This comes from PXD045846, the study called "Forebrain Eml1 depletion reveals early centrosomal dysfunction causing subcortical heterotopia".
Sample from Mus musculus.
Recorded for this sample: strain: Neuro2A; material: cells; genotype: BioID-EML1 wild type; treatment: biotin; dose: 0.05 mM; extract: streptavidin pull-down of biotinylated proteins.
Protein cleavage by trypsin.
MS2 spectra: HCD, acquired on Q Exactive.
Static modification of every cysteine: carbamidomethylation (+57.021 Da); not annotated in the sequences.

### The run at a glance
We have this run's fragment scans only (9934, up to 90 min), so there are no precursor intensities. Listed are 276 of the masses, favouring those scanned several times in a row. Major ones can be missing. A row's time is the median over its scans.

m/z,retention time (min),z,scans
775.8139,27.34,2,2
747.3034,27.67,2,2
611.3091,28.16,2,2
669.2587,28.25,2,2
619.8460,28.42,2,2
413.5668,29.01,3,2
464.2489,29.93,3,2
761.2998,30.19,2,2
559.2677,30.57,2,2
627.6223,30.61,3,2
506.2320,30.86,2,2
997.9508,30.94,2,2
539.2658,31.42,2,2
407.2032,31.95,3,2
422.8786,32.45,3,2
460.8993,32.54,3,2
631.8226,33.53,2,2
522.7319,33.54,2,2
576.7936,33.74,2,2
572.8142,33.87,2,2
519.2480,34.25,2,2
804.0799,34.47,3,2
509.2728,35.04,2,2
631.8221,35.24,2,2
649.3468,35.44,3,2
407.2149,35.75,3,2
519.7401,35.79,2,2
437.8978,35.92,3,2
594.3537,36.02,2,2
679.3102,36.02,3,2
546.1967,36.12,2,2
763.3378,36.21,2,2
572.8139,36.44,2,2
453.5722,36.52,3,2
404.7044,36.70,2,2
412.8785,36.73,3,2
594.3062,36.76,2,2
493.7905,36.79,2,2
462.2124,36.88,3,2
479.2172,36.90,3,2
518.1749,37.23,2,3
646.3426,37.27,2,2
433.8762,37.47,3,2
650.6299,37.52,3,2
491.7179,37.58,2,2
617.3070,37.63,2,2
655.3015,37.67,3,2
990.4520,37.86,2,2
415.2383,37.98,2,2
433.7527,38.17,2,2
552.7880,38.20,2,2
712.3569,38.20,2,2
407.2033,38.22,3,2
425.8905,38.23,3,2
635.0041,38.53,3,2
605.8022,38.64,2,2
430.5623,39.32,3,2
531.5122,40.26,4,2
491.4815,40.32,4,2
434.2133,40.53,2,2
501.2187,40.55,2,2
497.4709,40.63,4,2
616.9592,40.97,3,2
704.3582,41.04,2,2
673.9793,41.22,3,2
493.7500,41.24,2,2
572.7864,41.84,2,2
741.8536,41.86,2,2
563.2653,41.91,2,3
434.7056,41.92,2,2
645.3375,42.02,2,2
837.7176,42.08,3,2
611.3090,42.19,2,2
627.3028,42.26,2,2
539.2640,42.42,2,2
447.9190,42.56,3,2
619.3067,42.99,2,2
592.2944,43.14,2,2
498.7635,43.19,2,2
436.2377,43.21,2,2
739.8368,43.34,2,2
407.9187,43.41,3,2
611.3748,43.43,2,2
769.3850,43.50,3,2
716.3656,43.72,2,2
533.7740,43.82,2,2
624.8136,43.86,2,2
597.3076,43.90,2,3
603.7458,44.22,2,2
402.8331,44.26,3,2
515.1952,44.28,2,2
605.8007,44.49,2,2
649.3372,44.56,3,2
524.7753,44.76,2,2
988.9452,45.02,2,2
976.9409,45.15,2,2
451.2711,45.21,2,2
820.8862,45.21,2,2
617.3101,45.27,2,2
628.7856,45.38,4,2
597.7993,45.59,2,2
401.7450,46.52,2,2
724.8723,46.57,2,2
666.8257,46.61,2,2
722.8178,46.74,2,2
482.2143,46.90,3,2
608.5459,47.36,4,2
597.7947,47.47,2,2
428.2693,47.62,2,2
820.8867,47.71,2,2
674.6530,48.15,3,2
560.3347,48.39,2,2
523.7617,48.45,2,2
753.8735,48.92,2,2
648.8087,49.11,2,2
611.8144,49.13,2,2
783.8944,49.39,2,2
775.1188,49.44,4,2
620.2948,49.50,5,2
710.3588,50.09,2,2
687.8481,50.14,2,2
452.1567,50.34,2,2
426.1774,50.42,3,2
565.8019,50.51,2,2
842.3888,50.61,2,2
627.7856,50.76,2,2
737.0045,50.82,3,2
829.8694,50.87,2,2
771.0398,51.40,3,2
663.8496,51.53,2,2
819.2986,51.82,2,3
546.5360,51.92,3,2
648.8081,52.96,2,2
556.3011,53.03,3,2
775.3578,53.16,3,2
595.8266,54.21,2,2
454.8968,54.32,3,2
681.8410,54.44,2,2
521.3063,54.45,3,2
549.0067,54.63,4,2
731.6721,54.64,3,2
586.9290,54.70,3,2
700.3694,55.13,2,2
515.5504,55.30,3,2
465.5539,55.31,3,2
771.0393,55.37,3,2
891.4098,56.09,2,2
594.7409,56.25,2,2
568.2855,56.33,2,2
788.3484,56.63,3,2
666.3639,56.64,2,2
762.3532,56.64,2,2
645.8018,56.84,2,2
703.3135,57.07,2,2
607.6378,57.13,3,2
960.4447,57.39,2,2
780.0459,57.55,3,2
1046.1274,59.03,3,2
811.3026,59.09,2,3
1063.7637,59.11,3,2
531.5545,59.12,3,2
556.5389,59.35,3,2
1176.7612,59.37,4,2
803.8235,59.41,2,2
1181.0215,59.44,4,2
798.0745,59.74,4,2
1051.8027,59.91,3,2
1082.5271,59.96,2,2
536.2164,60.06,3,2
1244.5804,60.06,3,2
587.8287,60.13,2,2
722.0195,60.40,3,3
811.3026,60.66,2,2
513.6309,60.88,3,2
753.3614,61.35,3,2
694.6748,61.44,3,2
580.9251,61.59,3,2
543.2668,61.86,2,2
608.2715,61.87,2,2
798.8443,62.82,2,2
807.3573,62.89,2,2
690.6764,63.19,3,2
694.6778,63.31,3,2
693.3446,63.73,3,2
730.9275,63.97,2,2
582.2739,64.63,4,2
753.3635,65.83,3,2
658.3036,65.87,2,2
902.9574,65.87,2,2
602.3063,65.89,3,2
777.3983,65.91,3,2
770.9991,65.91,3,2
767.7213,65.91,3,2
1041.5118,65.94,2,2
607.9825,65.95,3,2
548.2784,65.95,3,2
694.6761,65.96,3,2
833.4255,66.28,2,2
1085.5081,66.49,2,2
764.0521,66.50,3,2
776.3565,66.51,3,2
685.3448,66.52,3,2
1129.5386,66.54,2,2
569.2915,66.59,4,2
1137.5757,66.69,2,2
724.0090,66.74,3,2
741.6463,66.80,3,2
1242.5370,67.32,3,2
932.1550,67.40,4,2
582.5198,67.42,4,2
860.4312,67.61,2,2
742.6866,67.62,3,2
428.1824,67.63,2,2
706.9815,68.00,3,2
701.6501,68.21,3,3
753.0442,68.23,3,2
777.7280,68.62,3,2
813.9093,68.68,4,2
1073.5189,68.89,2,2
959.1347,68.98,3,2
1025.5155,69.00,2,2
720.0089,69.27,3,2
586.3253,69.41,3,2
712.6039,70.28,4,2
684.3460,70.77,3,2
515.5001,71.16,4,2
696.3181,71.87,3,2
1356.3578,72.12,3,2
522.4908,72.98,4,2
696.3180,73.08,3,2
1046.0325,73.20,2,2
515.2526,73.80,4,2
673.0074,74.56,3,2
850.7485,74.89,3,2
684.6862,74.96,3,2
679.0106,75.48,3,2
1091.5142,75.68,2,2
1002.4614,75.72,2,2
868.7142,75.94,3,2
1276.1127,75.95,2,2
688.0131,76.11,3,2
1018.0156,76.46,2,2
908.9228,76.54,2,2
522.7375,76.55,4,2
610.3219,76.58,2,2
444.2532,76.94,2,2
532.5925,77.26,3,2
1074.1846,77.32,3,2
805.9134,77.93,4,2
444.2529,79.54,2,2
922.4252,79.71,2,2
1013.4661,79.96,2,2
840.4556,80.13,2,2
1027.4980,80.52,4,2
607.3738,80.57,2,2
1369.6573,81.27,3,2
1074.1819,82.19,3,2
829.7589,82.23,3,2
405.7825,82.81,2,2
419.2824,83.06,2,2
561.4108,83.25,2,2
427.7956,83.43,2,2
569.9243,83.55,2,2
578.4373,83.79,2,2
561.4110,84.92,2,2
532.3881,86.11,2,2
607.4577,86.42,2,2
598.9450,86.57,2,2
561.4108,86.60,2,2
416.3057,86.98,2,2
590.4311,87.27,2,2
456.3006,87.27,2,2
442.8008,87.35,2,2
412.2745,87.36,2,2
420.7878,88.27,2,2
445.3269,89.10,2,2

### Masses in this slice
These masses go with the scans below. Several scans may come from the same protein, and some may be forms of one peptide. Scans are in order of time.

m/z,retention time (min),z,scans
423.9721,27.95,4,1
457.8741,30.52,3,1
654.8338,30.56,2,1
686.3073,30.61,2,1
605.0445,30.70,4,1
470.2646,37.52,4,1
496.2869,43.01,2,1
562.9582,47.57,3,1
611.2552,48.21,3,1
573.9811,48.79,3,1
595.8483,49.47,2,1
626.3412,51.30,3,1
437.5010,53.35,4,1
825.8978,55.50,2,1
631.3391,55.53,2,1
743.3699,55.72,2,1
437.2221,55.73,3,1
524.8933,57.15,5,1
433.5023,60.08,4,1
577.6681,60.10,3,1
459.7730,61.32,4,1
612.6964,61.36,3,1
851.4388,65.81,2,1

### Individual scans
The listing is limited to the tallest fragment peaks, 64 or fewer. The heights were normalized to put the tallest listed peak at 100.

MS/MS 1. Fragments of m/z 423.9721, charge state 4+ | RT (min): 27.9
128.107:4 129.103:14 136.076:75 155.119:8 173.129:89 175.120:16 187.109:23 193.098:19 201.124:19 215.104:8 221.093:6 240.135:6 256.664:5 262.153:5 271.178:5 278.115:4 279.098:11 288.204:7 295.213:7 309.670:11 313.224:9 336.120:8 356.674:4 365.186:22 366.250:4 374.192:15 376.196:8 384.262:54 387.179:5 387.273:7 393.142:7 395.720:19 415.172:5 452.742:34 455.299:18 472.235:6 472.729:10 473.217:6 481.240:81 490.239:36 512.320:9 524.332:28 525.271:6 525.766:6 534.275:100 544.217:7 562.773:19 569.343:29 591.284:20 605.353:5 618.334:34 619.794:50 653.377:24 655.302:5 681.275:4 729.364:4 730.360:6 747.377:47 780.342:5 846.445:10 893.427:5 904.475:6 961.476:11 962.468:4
ID: KALAAGGYDVEKNNSR (prob. 0.99)
Peaks accounted for: 136.076 [Y immonium]; 175.120 [y1]; 187.109 [internal DV-CO]; 193.098 [internal GY-CO]; 215.104 [internal DV]; 221.093 [internal GY]; 256.664 [b6++]; 262.153 [y2]; 278.115 [internal GGY]; 279.098 [internal YD]; 295.213 [b3-H2O]; 309.670 [y5++]; 313.224 [b3]; 336.120 [internal GYD]; 365.186 [y6-H2O++]; 366.250 [b4-H2O]; 374.192 [y6++]; 376.196 [y3]; 384.262 [b4]; 393.142 [internal GGYD]; 455.299 [b5]; 472.729 [y8-NH3++]; 473.217 [y4-NH3]; 481.240 [y8++]; 490.239 [y4]; 512.320 [b6]; 562.773 [y9++]; 569.343 [b7]; 591.284 [y10++]; 618.334 [y5]; 619.794 [y11++]; 729.364 [y6-H2O]; 747.377 [y6]; 846.445 [y7]; 961.476 [y8]

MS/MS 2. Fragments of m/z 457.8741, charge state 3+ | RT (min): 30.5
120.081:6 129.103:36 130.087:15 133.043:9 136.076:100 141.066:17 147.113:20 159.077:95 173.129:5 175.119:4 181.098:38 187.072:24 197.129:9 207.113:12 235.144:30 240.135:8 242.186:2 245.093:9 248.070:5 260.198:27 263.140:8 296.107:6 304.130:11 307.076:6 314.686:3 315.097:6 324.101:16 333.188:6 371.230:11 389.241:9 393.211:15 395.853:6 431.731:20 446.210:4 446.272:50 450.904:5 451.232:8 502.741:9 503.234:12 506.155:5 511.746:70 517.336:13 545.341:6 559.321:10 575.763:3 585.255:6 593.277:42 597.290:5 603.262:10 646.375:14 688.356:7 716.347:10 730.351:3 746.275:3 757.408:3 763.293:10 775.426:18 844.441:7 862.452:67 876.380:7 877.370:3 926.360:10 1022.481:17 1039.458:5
ID: DAYCSEEKELK (prob. 0.99)
Peaks accounted for: 129.103 [y1-H2O]; 130.087 [y1-NH3]; 133.043 [C(cam) immonium]; 136.076 [Y immonium]; 147.113 [y1]; 159.077 [a2]; 187.072 [b2]; 242.186 [y2-H2O]; 248.070 [internal CS]; 260.198 [y2]; 296.107 [internal YC-CO]; 314.686 [y5-H2O++]; 324.101 [internal YC]; 371.230 [y3-H2O]; 389.241 [y3]; 395.853 [y9+++]; 431.731 [y7++]; 502.741 [y8-H2O++]; 503.234 [y8-NH3++]; 506.155 [internal CSEE]; 511.746 [y8++]; 517.336 [y4]; 593.277 [y9++]; 646.375 [y5]; 757.408 [y6-H2O]; 775.426 [y6]; 844.441 [y7-H2O]; 862.452 [y7]; 1022.481 [y8]

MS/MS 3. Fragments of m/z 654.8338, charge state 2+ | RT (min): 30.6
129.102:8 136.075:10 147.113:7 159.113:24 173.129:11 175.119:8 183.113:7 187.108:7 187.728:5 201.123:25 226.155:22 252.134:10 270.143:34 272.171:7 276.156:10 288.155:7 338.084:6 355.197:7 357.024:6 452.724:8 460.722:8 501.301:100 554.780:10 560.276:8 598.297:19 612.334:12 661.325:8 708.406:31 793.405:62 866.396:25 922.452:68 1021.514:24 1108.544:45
ID: LSSVEYEPKEK (prob. 0.90)
Peaks accounted for: 129.102 [y1-H2O]; 136.075 [Y immonium]; 147.113 [y1]; 159.113 [internal SV-CO]; 173.129 [a2]; 183.113 [b2-H2O]; 187.108 [internal SV]; 201.123 [b2]; 226.155 [internal PK]; 270.143 [b3-H2O]; 276.156 [y2]; 288.155 [b3]; 355.197 [internal EPK]; 452.724 [y7-H2O++]; 501.301 [y4]; 554.780 [y9++]; 598.297 [y10++]; 612.334 [y5-H2O]; 661.325 [b6-H2O]; 793.405 [y6]; 922.452 [y7]; 1021.514 [y8]; 1108.544 [y9]

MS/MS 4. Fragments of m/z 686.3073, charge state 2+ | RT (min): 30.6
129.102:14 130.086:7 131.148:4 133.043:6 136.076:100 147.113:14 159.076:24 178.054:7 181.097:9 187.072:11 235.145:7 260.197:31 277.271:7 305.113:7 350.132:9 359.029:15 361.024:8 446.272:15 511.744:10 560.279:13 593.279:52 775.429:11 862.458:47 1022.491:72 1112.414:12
The same neutral mass as scan 2, in a different charge state and at about the same time. The peaks in common include scan 2's b2, y1, y2, y6, y7, y8, y8++ and y9++.
ID: DAYCSEEKELK (prob. 0.99)
Peaks accounted for: 129.102 [y1-H2O]; 130.086 [y1-NH3]; 133.043 [C(cam) immonium]; 136.076 [Y immonium]; 147.113 [y1]; 159.076 [a2]; 187.072 [b2]; 260.197 [y2]; 350.132 [b3]; 511.744 [y8++]; 593.279 [y9++]; 775.429 [y6]; 862.458 [y7]; 1022.491 [y8]; 1112.414 [b9]

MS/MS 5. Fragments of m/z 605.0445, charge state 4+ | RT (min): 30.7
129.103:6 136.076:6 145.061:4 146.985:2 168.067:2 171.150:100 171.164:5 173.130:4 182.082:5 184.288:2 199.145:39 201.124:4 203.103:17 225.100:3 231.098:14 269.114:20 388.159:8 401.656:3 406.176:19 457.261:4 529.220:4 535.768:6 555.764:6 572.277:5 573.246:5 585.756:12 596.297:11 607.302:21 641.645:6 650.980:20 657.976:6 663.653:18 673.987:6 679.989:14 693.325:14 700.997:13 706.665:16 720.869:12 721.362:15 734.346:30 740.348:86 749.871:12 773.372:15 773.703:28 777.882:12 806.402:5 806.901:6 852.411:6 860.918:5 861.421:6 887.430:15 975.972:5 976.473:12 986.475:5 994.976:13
ID: VVTESQKEQHSDLDKSSIHSY (prob. 0.90)
Peaks accounted for: 136.076 [Y immonium]; 171.150 [a2]; 173.130 [internal VT-CO]; 182.082 [y1]; 199.145 [b2]; 201.124 [internal VT]; 203.103 [internal TE-CO]; 225.100 [internal HS]; 231.098 [internal TE]; 269.114 [y2]; 406.176 [y3]; 663.653 [y17+++]; 693.325 [y6]; 706.665 [y18+++]; 740.348 [y19+++]; 773.372 [y20+++]; 773.703 [y20+++ isotope]; 887.430 [y15++]; 994.976 [y17++]

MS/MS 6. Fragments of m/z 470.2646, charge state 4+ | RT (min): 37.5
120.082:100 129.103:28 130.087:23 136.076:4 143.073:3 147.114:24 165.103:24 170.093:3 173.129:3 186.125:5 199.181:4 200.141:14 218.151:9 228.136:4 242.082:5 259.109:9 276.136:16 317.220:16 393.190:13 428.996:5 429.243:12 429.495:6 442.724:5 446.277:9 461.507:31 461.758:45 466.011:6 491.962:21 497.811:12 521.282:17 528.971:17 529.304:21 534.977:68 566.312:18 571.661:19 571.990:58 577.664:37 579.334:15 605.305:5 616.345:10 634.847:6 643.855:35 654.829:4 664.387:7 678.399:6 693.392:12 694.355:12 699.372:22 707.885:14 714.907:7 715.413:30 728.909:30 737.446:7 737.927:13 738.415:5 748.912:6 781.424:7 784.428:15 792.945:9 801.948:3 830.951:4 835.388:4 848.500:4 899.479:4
ID: FQEHSRVPVIRPDVAK (prob. 0.99)
Peaks accounted for: 120.082 [F immonium]; 129.103 [y1-H2O]; 130.087 [y1-NH3]; 147.114 [y1]; 200.141 [y2-H2O]; 218.151 [y2]; 259.109 [b2-NH3]; 276.136 [b2]; 317.220 [y3]; 393.190 [b6++]; 442.724 [b7++]; 446.277 [y12+++]; 466.011 [parent-NH3++++]; 491.962 [y13+++]; 497.811 [y9++]; 521.282 [b13+++]; 529.304 [y5]; 534.977 [y14+++]; 577.664 [y15+++]; 678.399 [internal PVIRPD]; 714.907 [b12-H2O++]; 737.446 [y13++]; 781.424 [b13++]; 830.951 [b14++]

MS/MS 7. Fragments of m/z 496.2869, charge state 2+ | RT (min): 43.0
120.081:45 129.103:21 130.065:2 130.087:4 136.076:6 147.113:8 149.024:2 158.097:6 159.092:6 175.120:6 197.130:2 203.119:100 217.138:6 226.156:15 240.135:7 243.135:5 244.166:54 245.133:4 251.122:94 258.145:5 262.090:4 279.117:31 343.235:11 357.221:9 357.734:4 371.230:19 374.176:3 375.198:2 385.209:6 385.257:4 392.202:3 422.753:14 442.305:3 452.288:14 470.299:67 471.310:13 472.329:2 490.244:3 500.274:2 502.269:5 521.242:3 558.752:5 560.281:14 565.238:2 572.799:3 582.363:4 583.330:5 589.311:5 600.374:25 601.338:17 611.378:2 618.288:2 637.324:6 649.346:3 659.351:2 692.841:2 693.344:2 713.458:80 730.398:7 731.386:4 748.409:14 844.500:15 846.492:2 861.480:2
ID: FMLEKVPK (prob. 0.99)
Peaks accounted for: 120.081 [F immonium]; 129.103 [y1-H2O]; 130.087 [y1-NH3]; 147.113 [y1]; 197.130 [internal VP]; 217.138 [internal ML-CO]; 226.156 [y2-H2O]; 240.135 [internal EK-H2O]; 243.135 [internal LE]; 244.166 [y2]; 245.133 [internal ML]; 251.122 [a2]; 258.145 [internal EK]; 279.117 [b2]; 343.235 [y3]; 371.230 [internal LEK]; 374.176 [internal MLE]; 392.202 [b3]; 422.753 [y7++]; 470.299 [internal LEKV]; 502.269 [internal MLEK]; 521.242 [b4]; 582.363 [y5-H2O]; 600.374 [y5]; 649.346 [b5]; 713.458 [y6]; 730.398 [b6-H2O]; 731.386 [b6-NH3]; 748.409 [b6]; 844.500 [y7]

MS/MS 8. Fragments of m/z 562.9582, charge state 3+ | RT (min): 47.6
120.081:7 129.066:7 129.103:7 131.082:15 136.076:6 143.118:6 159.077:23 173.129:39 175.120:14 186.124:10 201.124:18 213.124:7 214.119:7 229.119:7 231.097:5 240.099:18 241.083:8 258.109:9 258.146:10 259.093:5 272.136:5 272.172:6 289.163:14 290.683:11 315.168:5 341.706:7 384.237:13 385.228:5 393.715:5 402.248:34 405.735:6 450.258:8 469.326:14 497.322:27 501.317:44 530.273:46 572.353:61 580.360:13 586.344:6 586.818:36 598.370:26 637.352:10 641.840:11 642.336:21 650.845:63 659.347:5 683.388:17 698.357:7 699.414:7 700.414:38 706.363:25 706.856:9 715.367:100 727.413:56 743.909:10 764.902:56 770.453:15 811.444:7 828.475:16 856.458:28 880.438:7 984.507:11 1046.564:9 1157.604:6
ID: SAVEQLCLAESARPR (prob. 0.99)
Peaks accounted for: 131.082 [a2]; 159.077 [b2]; 175.120 [y1]; 258.146 [b3]; 272.172 [y2]; 393.715 [y7++]; 450.258 [y8++]; 530.273 [y9++]; 586.344 [y5]; 586.818 [y10++]; 641.840 [y11-H2O++]; 642.336 [y11-NH3++]; 650.845 [y11++]; 698.357 [y6-NH3]; 706.363 [y12-H2O++]; 706.856 [y12-NH3++]; 715.367 [y12++]; 764.902 [y13++]

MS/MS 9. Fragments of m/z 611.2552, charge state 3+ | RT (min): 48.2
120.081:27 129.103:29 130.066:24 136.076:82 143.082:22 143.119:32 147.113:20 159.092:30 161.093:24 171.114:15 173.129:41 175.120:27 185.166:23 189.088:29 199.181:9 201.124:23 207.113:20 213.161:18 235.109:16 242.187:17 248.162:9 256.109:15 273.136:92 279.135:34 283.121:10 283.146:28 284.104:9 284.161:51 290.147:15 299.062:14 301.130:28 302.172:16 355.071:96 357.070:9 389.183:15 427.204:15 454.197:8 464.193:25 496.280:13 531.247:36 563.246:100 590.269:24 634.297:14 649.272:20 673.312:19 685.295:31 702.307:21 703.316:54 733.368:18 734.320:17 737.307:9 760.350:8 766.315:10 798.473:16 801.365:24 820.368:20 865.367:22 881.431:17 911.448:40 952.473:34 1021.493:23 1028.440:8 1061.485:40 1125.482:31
ID: NWYAGDPYQM(ox)YHDR (prob. 0.99)
Peaks accounted for: 136.076 [Y immonium]; 159.092 [W immonium]; 175.120 [y1]; 273.136 [a2]; 283.121 [b2-H2O]; 284.104 [b2-NH3]; 290.147 [y2]; 301.130 [b2]; 389.183 [internal PYQ]; 427.204 [y3]; 464.193 [b3]; 531.247 [y8-CH4SO++]; 563.246 [y8++]; 590.269 [y4]; 649.272 [y10++]; 673.312 [y5-CH4SO]; 734.320 [y12-CH4SO++]; 737.307 [y5]; 766.315 [y12++]; 801.365 [y6-CH4SO]; 865.367 [y6]; 1028.440 [y7]; 1061.485 [y8-CH4SO]; 1125.482 [y8]

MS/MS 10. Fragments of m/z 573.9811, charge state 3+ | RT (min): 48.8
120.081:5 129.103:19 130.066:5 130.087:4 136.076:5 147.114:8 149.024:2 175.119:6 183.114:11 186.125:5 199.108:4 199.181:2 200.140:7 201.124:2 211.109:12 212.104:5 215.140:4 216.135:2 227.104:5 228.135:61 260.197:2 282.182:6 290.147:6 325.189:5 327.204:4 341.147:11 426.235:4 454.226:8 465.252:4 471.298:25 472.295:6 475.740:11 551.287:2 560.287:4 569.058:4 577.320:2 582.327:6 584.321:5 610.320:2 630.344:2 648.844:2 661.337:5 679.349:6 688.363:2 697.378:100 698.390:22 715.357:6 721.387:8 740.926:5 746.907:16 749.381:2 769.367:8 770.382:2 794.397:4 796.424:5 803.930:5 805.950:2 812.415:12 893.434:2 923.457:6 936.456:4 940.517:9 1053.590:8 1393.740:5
ID: LNVPENLKDPEPNIK (prob. 0.99)
Peaks accounted for: 129.103 [y1-H2O]; 130.087 [y1-NH3]; 147.114 [y1]; 199.108 [internal PE-CO]; 200.140 [a2]; 211.109 [b2-NH3]; 212.104 [internal PN]; 227.104 [internal PE]; 228.135 [b2]; 260.197 [y2]; 325.189 [internal PNI]; 327.204 [b3]; 341.147 [internal PEN]; 465.252 [y12+++]; 471.298 [y4]; 551.287 [internal PEPNI]; 582.327 [y5-H2O]; 584.321 [y10++]; 648.844 [y11++]; 688.363 [y12-H2O++]; 697.378 [y6]; 746.907 [y13++]; 794.397 [y7-H2O]; 803.930 [y14++]; 812.415 [y7]; 940.517 [y8]; 1053.590 [y9]; 1393.740 [y12]

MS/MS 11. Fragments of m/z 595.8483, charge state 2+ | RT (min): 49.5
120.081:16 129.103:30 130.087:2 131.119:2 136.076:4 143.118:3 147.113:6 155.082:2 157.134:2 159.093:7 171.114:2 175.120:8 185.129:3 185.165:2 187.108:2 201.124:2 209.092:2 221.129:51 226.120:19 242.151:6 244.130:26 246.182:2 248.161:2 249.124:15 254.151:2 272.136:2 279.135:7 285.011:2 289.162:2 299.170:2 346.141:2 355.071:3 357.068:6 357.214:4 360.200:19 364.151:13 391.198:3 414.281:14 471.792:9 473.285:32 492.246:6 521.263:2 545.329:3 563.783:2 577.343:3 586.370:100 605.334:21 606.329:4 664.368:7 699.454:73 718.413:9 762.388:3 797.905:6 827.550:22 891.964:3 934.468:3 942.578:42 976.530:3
ID: TFDKILIANR (prob. 0.99)
Peaks accounted for: 120.081 [F immonium]; 157.134 [internal IA-CO]; 175.120 [y1]; 185.129 [internal IA]; 221.129 [a2]; 244.130 [internal DK]; 249.124 [b2]; 272.136 [y2-NH3]; 289.162 [y2]; 299.170 [internal IAN]; 346.141 [b3-H2O]; 357.214 [internal DKI]; 360.200 [y3]; 364.151 [b3]; 391.198 [internal FDK]; 414.281 [y7++]; 471.792 [y8++]; 473.285 [y4]; 492.246 [b4]; 545.329 [y9++]; 586.370 [y5]; 605.334 [b5]; 699.454 [y6]; 718.413 [b6]; 827.550 [y7]; 942.578 [y8]

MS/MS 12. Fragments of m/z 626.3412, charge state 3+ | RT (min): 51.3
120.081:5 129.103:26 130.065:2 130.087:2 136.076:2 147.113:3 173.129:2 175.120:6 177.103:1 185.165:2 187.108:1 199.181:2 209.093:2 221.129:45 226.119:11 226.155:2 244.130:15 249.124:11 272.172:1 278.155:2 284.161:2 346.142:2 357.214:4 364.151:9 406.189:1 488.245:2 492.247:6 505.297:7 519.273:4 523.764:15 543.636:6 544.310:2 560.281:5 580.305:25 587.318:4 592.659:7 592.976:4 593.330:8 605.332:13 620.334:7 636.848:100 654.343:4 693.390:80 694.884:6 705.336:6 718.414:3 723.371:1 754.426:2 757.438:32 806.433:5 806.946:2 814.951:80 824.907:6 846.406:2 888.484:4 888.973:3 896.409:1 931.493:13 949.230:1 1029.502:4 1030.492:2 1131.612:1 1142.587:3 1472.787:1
Against scan 11, the neutral mass is about 686.32 Da heavier. Recurring here: that scan's b2, b3, b4, b5, b6 and y1. Shifted by that mass, divided by the ion's charge: scan 11's y7++ to 757.438 (y13++ here), y8++ to 814.951 (y14++ here), y9++ to 888.484 (y15++ here).
ID: TFDKILIANRGEIACR (prob. 0.99)
Peaks accounted for: 120.081 [F immonium]; 175.120 [y1]; 221.129 [a2]; 244.130 [internal DK]; 249.124 [b2]; 346.142 [b3-H2O]; 357.214 [internal DKI]; 364.151 [b3]; 406.189 [y3]; 488.245 [y8++]; 492.247 [b4]; 505.297 [y13+++]; 519.273 [y4]; 523.764 [y9++]; 543.636 [y14+++]; 580.305 [y10++]; 587.318 [b5-H2O]; 592.659 [y15+++]; 605.332 [b5]; 620.334 [parent-H2O+++]; 636.848 [y11++]; 693.390 [y12++]; 705.336 [y6]; 718.414 [b6]; 757.438 [y13++]; 806.433 [y14-NH3++]; 814.951 [y14++]; 888.484 [y15++]; 1029.502 [y9-NH3]; 1142.587 [y10-NH3]

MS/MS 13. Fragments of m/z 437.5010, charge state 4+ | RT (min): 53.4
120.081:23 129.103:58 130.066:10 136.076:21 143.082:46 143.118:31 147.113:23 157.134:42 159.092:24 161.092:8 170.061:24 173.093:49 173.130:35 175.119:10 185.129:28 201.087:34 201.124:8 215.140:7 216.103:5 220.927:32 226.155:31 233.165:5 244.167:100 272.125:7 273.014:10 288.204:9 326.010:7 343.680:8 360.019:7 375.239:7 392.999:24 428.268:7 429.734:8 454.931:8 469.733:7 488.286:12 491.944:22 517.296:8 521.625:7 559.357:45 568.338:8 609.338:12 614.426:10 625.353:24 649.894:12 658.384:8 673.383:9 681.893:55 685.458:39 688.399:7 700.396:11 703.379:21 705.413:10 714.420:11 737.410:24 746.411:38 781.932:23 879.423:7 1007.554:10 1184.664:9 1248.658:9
ID: LAAELNKFM(ox)LEKVPK (prob. 0.99)
Peaks accounted for: 120.081 [F immonium]; 129.103 [y1-H2O]; 147.113 [y1]; 157.134 [a2]; 185.129 [b2]; 226.155 [y2-H2O]; 244.167 [y2]; 272.125 [internal AAE]; 454.931 [y11+++]; 521.625 [y13+++]; 568.338 [y9++]; 625.353 [y10++]; 649.894 [y11-CH4SO++]; 673.383 [y11-NH3++]; 681.893 [y11++]; 714.420 [y12-CH4SO++]; 737.410 [y12-H2O++]; 746.411 [y12++]; 781.932 [y13++]; 1007.554 [y8]

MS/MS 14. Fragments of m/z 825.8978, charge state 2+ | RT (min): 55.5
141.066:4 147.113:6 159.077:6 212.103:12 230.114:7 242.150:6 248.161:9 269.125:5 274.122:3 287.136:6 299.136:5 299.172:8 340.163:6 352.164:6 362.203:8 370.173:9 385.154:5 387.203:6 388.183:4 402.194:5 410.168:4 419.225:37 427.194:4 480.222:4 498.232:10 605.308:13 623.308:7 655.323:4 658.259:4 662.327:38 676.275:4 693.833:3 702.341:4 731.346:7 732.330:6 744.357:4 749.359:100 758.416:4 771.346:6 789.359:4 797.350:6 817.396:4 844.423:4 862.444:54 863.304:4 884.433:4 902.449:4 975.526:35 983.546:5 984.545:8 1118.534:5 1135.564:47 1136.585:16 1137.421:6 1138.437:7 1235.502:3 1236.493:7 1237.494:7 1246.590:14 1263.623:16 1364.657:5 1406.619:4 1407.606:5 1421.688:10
ID: no reliable match

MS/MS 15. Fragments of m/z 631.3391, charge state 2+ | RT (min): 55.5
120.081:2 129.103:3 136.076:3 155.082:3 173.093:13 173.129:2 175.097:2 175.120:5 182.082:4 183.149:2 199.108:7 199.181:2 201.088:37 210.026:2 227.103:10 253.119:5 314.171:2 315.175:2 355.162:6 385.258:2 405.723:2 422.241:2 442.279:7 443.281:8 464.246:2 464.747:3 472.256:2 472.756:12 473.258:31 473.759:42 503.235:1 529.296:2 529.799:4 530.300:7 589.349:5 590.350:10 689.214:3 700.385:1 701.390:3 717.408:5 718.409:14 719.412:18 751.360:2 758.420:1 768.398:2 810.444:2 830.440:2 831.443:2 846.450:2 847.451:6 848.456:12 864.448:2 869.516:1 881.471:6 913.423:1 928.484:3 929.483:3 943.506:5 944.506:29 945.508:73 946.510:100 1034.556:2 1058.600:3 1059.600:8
ID: not identified

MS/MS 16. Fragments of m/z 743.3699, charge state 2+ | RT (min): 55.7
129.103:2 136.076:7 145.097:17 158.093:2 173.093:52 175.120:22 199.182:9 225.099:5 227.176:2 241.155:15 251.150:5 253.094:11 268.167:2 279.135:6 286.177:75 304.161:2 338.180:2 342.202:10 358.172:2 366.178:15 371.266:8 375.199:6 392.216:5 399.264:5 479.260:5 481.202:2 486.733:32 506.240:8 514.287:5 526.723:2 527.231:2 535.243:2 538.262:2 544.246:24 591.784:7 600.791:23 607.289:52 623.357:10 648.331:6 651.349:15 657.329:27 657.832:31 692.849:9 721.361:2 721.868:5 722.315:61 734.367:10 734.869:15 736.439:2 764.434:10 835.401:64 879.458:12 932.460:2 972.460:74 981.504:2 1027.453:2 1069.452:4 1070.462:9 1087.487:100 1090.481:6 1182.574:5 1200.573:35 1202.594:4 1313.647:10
ID: unidentified

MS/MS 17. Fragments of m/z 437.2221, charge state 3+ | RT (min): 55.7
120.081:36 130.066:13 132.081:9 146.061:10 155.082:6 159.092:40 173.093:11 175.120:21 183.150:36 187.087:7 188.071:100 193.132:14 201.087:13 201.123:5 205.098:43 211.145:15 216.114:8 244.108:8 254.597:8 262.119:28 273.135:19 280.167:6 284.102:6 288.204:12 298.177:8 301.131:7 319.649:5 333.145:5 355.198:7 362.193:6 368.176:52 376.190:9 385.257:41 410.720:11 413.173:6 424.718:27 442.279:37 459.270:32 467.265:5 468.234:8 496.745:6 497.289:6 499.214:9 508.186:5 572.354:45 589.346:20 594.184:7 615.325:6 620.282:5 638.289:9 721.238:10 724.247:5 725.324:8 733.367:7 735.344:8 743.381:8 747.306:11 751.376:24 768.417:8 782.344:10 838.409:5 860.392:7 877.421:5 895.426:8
ID: HKQEDIPISGW (prob. 0.99)
Peaks accounted for: 159.092 [W immonium]; 187.087 [y1-H2O]; 205.098 [y1]; 244.108 [y2-H2O]; 262.119 [y2]; 280.167 [internal PIS-H2O]; 298.177 [internal PIS]; 319.649 [b5++]; 355.198 [internal PISG]; 376.190 [b6++]; 424.718 [b7++]; 620.282 [b5-H2O]; 638.289 [b5]; 733.367 [b6-H2O]; 751.376 [b6]

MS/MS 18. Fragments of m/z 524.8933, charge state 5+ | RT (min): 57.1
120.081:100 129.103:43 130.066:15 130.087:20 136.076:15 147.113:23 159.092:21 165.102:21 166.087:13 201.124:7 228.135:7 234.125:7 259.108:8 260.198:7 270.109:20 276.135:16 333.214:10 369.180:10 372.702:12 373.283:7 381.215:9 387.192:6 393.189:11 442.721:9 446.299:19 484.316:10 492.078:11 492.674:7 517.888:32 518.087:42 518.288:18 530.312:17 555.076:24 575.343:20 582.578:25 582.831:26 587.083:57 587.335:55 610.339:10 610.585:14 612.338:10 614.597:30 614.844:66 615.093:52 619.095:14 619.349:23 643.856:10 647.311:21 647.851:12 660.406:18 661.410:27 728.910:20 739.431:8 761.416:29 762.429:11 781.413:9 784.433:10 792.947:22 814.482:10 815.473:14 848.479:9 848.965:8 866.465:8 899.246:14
Relative to scan 6, the neutral mass is about 742.40 Da heavier. Recurring here: that scan's b2, b6++, b7++, b13++ and y1. Shifted by that mass, divided by the ion's charge: scan 6's y13+++ to 739.431 (y19+++ here).
ID: FQEHSRVPVIRPDVAKWELSVK (prob. 0.99)
Peaks accounted for: 120.081 [F immonium]; 129.103 [y1-H2O]; 130.087 [y1-NH3]; 147.113 [y1]; 159.092 [W immonium]; 259.108 [b2-NH3]; 276.135 [b2]; 333.214 [y3]; 372.702 [y6-NH3++]; 381.215 [y6++]; 393.189 [b6++]; 442.721 [b7++]; 446.299 [y4]; 530.312 [y9++]; 575.343 [y5]; 739.431 [y19+++]; 761.416 [y6]; 762.429 [y13-NH3++]; 781.413 [b13++]; 866.465 [b15++]

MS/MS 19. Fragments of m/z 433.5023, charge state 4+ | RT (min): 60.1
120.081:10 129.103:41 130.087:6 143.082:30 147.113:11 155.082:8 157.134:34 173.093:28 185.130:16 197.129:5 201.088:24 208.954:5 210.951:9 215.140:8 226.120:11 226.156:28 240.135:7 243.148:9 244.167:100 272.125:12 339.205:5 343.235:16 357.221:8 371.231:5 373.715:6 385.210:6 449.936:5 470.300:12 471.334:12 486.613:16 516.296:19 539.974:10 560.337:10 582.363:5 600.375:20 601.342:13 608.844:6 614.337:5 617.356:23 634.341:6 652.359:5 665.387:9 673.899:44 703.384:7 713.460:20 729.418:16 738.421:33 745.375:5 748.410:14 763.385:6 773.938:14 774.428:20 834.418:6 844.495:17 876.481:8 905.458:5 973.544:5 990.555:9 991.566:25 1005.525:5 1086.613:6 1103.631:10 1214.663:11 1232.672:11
Compared with scan 13, this peptide measures about 15.99 Da lighter. Shared peaks include that scan's b2, y1 and y2. Shifted by that mass, divided by the ion's charge: scan 13's y8 to 991.566, y9++ to 560.337, y10++ to 617.356, y11++ to 673.899, y12++ to 738.421.
ID: LAAELNKFMLEKVPK (prob. 0.99)
Peaks accounted for: 120.081 [F immonium]; 129.103 [y1-H2O]; 130.087 [y1-NH3]; 143.082 [internal AA]; 147.113 [y1]; 157.134 [a2]; 173.093 [internal AE-CO]; 185.130 [b2]; 197.129 [internal VP]; 201.088 [internal AE]; 226.156 [y2-H2O]; 243.148 [internal NK]; 244.167 [y2]; 272.125 [internal AAE]; 343.235 [y3]; 371.231 [internal LEK]; 385.210 [b4]; 470.300 [internal LEKV]; 471.334 [y4]; 516.296 [y13+++]; 539.974 [y14+++]; 560.337 [y9++]; 582.363 [y5-H2O]; 600.375 [y5]; 608.844 [y10-NH3++]; 617.356 [y10++]; 665.387 [y11-NH3++]; 673.899 [y11++]; 713.460 [y6]; 729.418 [y12-H2O++]; 738.421 [y12++]; 773.938 [y13++]; 844.495 [y7]; 991.566 [y8]

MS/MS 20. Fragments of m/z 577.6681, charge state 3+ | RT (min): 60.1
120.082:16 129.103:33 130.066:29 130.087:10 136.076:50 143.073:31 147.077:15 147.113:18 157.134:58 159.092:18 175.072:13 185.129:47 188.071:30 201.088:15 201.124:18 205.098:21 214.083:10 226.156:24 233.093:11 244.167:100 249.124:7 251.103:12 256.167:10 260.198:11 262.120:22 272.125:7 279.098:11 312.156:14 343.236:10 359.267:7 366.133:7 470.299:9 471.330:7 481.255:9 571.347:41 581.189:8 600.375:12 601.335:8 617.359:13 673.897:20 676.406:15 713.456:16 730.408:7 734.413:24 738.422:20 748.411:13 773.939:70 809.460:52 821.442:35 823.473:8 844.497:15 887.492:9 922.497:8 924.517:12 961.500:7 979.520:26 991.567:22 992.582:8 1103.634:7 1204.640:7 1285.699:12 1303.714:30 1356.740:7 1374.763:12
The same neutral mass as scan 19, in a different charge state and at about the same time. Shared peaks include that scan's y5, y6, y7, y8, y10++, y11++, y12++ and y13++.
ID: LAAELNKFMLEKVPK (prob. 0.99)
Peaks accounted for: 120.082 [F immonium]; 129.103 [y1-H2O]; 130.087 [y1-NH3]; 147.113 [y1]; 157.134 [a2]; 185.129 [b2]; 201.088 [internal AE]; 226.156 [y2-H2O]; 244.167 [y2]; 256.167 [b3]; 272.125 [internal AAE]; 343.236 [y3]; 470.299 [internal LEKV]; 471.330 [y4]; 600.375 [y5]; 617.359 [y10++]; 673.897 [y11++]; 713.456 [y6]; 738.422 [y12++]; 773.939 [y13++]; 809.460 [y14++]; 844.497 [y7]; 991.567 [y8]

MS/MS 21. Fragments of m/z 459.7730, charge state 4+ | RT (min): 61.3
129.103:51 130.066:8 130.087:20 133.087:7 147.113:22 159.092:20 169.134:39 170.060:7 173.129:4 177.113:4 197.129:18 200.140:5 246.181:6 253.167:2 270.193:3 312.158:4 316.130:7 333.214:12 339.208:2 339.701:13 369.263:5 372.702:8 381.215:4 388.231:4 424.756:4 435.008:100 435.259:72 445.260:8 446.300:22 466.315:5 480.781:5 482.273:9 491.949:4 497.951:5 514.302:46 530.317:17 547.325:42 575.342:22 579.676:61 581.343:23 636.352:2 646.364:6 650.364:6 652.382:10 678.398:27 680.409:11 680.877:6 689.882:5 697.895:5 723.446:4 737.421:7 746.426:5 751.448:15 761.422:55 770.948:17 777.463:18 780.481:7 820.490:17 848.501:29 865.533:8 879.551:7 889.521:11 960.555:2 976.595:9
Compared with scan 18, the neutral mass is about 784.37 Da lighter. The peaks in common include that scan's y1, y3, y4, y5, y6, y6++ and y9++.
ID: VPVIRPDVAKWELSVK (prob. 0.99)
Peaks accounted for: 129.103 [y1-H2O]; 130.087 [y1-NH3]; 147.113 [y1]; 159.092 [W immonium]; 169.134 [a2]; 197.129 [b2]; 200.140 [internal AK]; 246.181 [y2]; 270.193 [internal IR]; 312.158 [internal PDV]; 316.130 [internal WE]; 333.214 [y3]; 369.263 [internal VIR]; 372.702 [y6-NH3++]; 381.215 [y6++]; 435.008 [y15++++]; 435.259 [y15++++ isotope]; 445.260 [y7++]; 446.300 [y4]; 466.315 [internal PVIR]; 480.781 [y8++]; 482.273 [internal IRPD]; 514.302 [y13+++]; 530.317 [y9++]; 547.325 [y14+++]; 575.342 [y5]; 579.676 [y15+++]; 636.352 [y11++]; 678.398 [internal PVIRPD]; 761.422 [y6]; 770.948 [y13++]; 777.463 [b7]; 820.490 [y14++]; 889.521 [y7]; 960.555 [y8]

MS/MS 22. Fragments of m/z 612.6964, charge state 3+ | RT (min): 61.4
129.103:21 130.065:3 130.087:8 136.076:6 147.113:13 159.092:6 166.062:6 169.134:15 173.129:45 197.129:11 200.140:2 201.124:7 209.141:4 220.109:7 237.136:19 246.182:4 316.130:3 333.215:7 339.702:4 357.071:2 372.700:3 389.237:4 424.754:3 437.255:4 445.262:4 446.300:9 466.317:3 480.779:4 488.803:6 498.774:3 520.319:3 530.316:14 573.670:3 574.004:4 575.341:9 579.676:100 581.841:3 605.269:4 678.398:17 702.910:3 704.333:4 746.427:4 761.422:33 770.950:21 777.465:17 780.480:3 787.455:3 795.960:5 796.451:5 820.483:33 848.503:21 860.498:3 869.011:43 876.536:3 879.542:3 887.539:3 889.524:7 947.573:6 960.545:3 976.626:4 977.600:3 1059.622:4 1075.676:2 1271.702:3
Same neutral mass as scan 21, at another charge and at about the same time. The peaks in common include that scan's y7, y7++, y8, y8++, y9++, y13++, y14++ and y15+++.
ID: VPVIRPDVAKWELSVK (prob. 0.99)
Peaks accounted for: 129.103 [y1-H2O]; 130.087 [y1-NH3]; 147.113 [y1]; 159.092 [W immonium]; 169.134 [a2]; 173.129 [internal LS-CO]; 197.129 [b2]; 200.140 [internal AK]; 201.124 [internal LS]; 246.182 [y2]; 316.130 [internal WE]; 333.215 [y3]; 372.700 [y6-NH3++]; 389.237 [b7++]; 445.262 [y7++]; 446.300 [y4]; 466.317 [internal PVIR]; 480.779 [y8++]; 530.316 [y9++]; 575.341 [y5]; 579.676 [y15+++]; 678.398 [internal PVIRPD]; 761.422 [y6]; 770.950 [y13++]; 777.465 [b7]; 795.960 [b14++]; 820.483 [y14++]; 860.498 [y15-NH3++]; 869.011 [y15++]; 876.536 [b8]; 889.524 [y7]; 947.573 [b9]; 960.545 [y8]; 1059.622 [y9]; 1075.676 [b10]; 1271.702 [y11]

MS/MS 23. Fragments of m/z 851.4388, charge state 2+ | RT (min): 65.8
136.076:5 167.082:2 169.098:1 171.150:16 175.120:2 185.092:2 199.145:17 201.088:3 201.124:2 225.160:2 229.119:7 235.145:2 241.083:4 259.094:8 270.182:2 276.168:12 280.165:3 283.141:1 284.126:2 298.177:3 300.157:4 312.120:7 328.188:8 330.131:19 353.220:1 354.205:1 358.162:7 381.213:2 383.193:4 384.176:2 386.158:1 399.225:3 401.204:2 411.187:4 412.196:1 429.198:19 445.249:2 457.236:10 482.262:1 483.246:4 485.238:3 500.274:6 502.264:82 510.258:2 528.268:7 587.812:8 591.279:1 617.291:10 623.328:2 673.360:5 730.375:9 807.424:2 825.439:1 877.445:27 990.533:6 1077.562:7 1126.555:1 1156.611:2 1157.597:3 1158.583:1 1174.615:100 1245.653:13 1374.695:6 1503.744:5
ID: VVEEAPSIFLDPETR (prob. 0.99)
Peaks accounted for: 167.082 [internal PS-H2O]; 169.098 [internal AP]; 171.150 [a2]; 175.120 [y1]; 185.092 [internal PS]; 199.145 [b2]; 201.088 [internal EA]; 201.124 [internal SI]; 229.119 [internal VE]; 241.083 [internal EE-H2O]; 259.094 [internal EE]; 276.168 [y2]; 280.165 [internal PSI-H2O]; 298.177 [internal PSI]; 312.120 [internal EEA-H2O]; 328.188 [b3]; 330.131 [internal EEA]; 358.162 [internal VEE]; 429.198 [internal VEEA]; 445.249 [internal PSIF]; 457.236 [b4]; 485.238 [y4-NH3]; 500.274 [a5]; 502.264 [y4]; 510.258 [b5-H2O]; 528.268 [b5]; 587.812 [y10++]; 617.291 [y5]; 623.328 [y11++]; 673.360 [internal PSIFLD]; 730.375 [y6]; 807.424 [b8-H2O]; 825.439 [b8]; 877.445 [y7]; 990.533 [y8]; 1077.562 [y9]; 1156.611 [y10-H2O]; 1157.597 [y10-NH3]; 1174.615 [y10]; 1245.653 [y11]; 1374.695 [y12]; 1503.744 [y13]

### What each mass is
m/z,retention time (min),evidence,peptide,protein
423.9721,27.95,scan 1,KALAAGGYDVEKNNSR,H1-5
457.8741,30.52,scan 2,DAYCSEEKELK,Map1b
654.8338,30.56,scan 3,LSSVEYEPKEK,Pcca
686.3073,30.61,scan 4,DAYCSEEKELK,Map1b
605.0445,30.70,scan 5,VVTESQKEQHSDLDKSSIHSY,Prph
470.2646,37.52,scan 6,FQEHSRVPVIRPDVAK,Pcca
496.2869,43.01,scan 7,FMLEKVPK,Pcca
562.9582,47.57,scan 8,SAVEQLCLAESARPR,Plekha5
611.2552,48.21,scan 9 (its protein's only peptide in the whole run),NWYAGDPYQM(ox)YHDR,Mrpl35 (rests on one peptide)
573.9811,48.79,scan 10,LNVPENLKDPEPNIK,Map1b
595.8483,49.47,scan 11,TFDKILIANR,Pcca
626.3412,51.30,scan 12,TFDKILIANRGEIACR,Pcca
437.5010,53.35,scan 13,LAAELNKFM(ox)LEKVPK,Pcca
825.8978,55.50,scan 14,unknown,-
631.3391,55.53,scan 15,unknown,-
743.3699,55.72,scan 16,unknown,-
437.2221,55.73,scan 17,HKQEDIPISGW,Pcca
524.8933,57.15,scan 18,FQEHSRVPVIRPDVAKWELSVK,Pcca
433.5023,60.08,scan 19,LAAELNKFMLEKVPK,Pcca
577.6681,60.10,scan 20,LAAELNKFMLEKVPK,Pcca
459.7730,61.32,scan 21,VPVIRPDVAKWELSVK,Pcca
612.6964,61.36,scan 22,VPVIRPDVAKWELSVK,Pcca
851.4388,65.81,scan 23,VVEEAPSIFLDPETR,Pcca

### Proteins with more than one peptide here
- Scans 2, 4 and 10: 2 peptides of Microtubule-associated protein 1B (Map1b, P14873). These scans cover residues 359-373 and 1221-1231 of its 2464 residues.
- Scans 3, 6, 7, 11, 12, 13, 17, 18, 19, 20, 21, 22 and 23: 10 peptides of Propionyl-CoA carboxylase alpha chain, mitochondrial (Pcca, Q91ZA3). These scans cover residues 47-73, 295-309, 380-390, 539-560 and 638-652 of its 724 residues.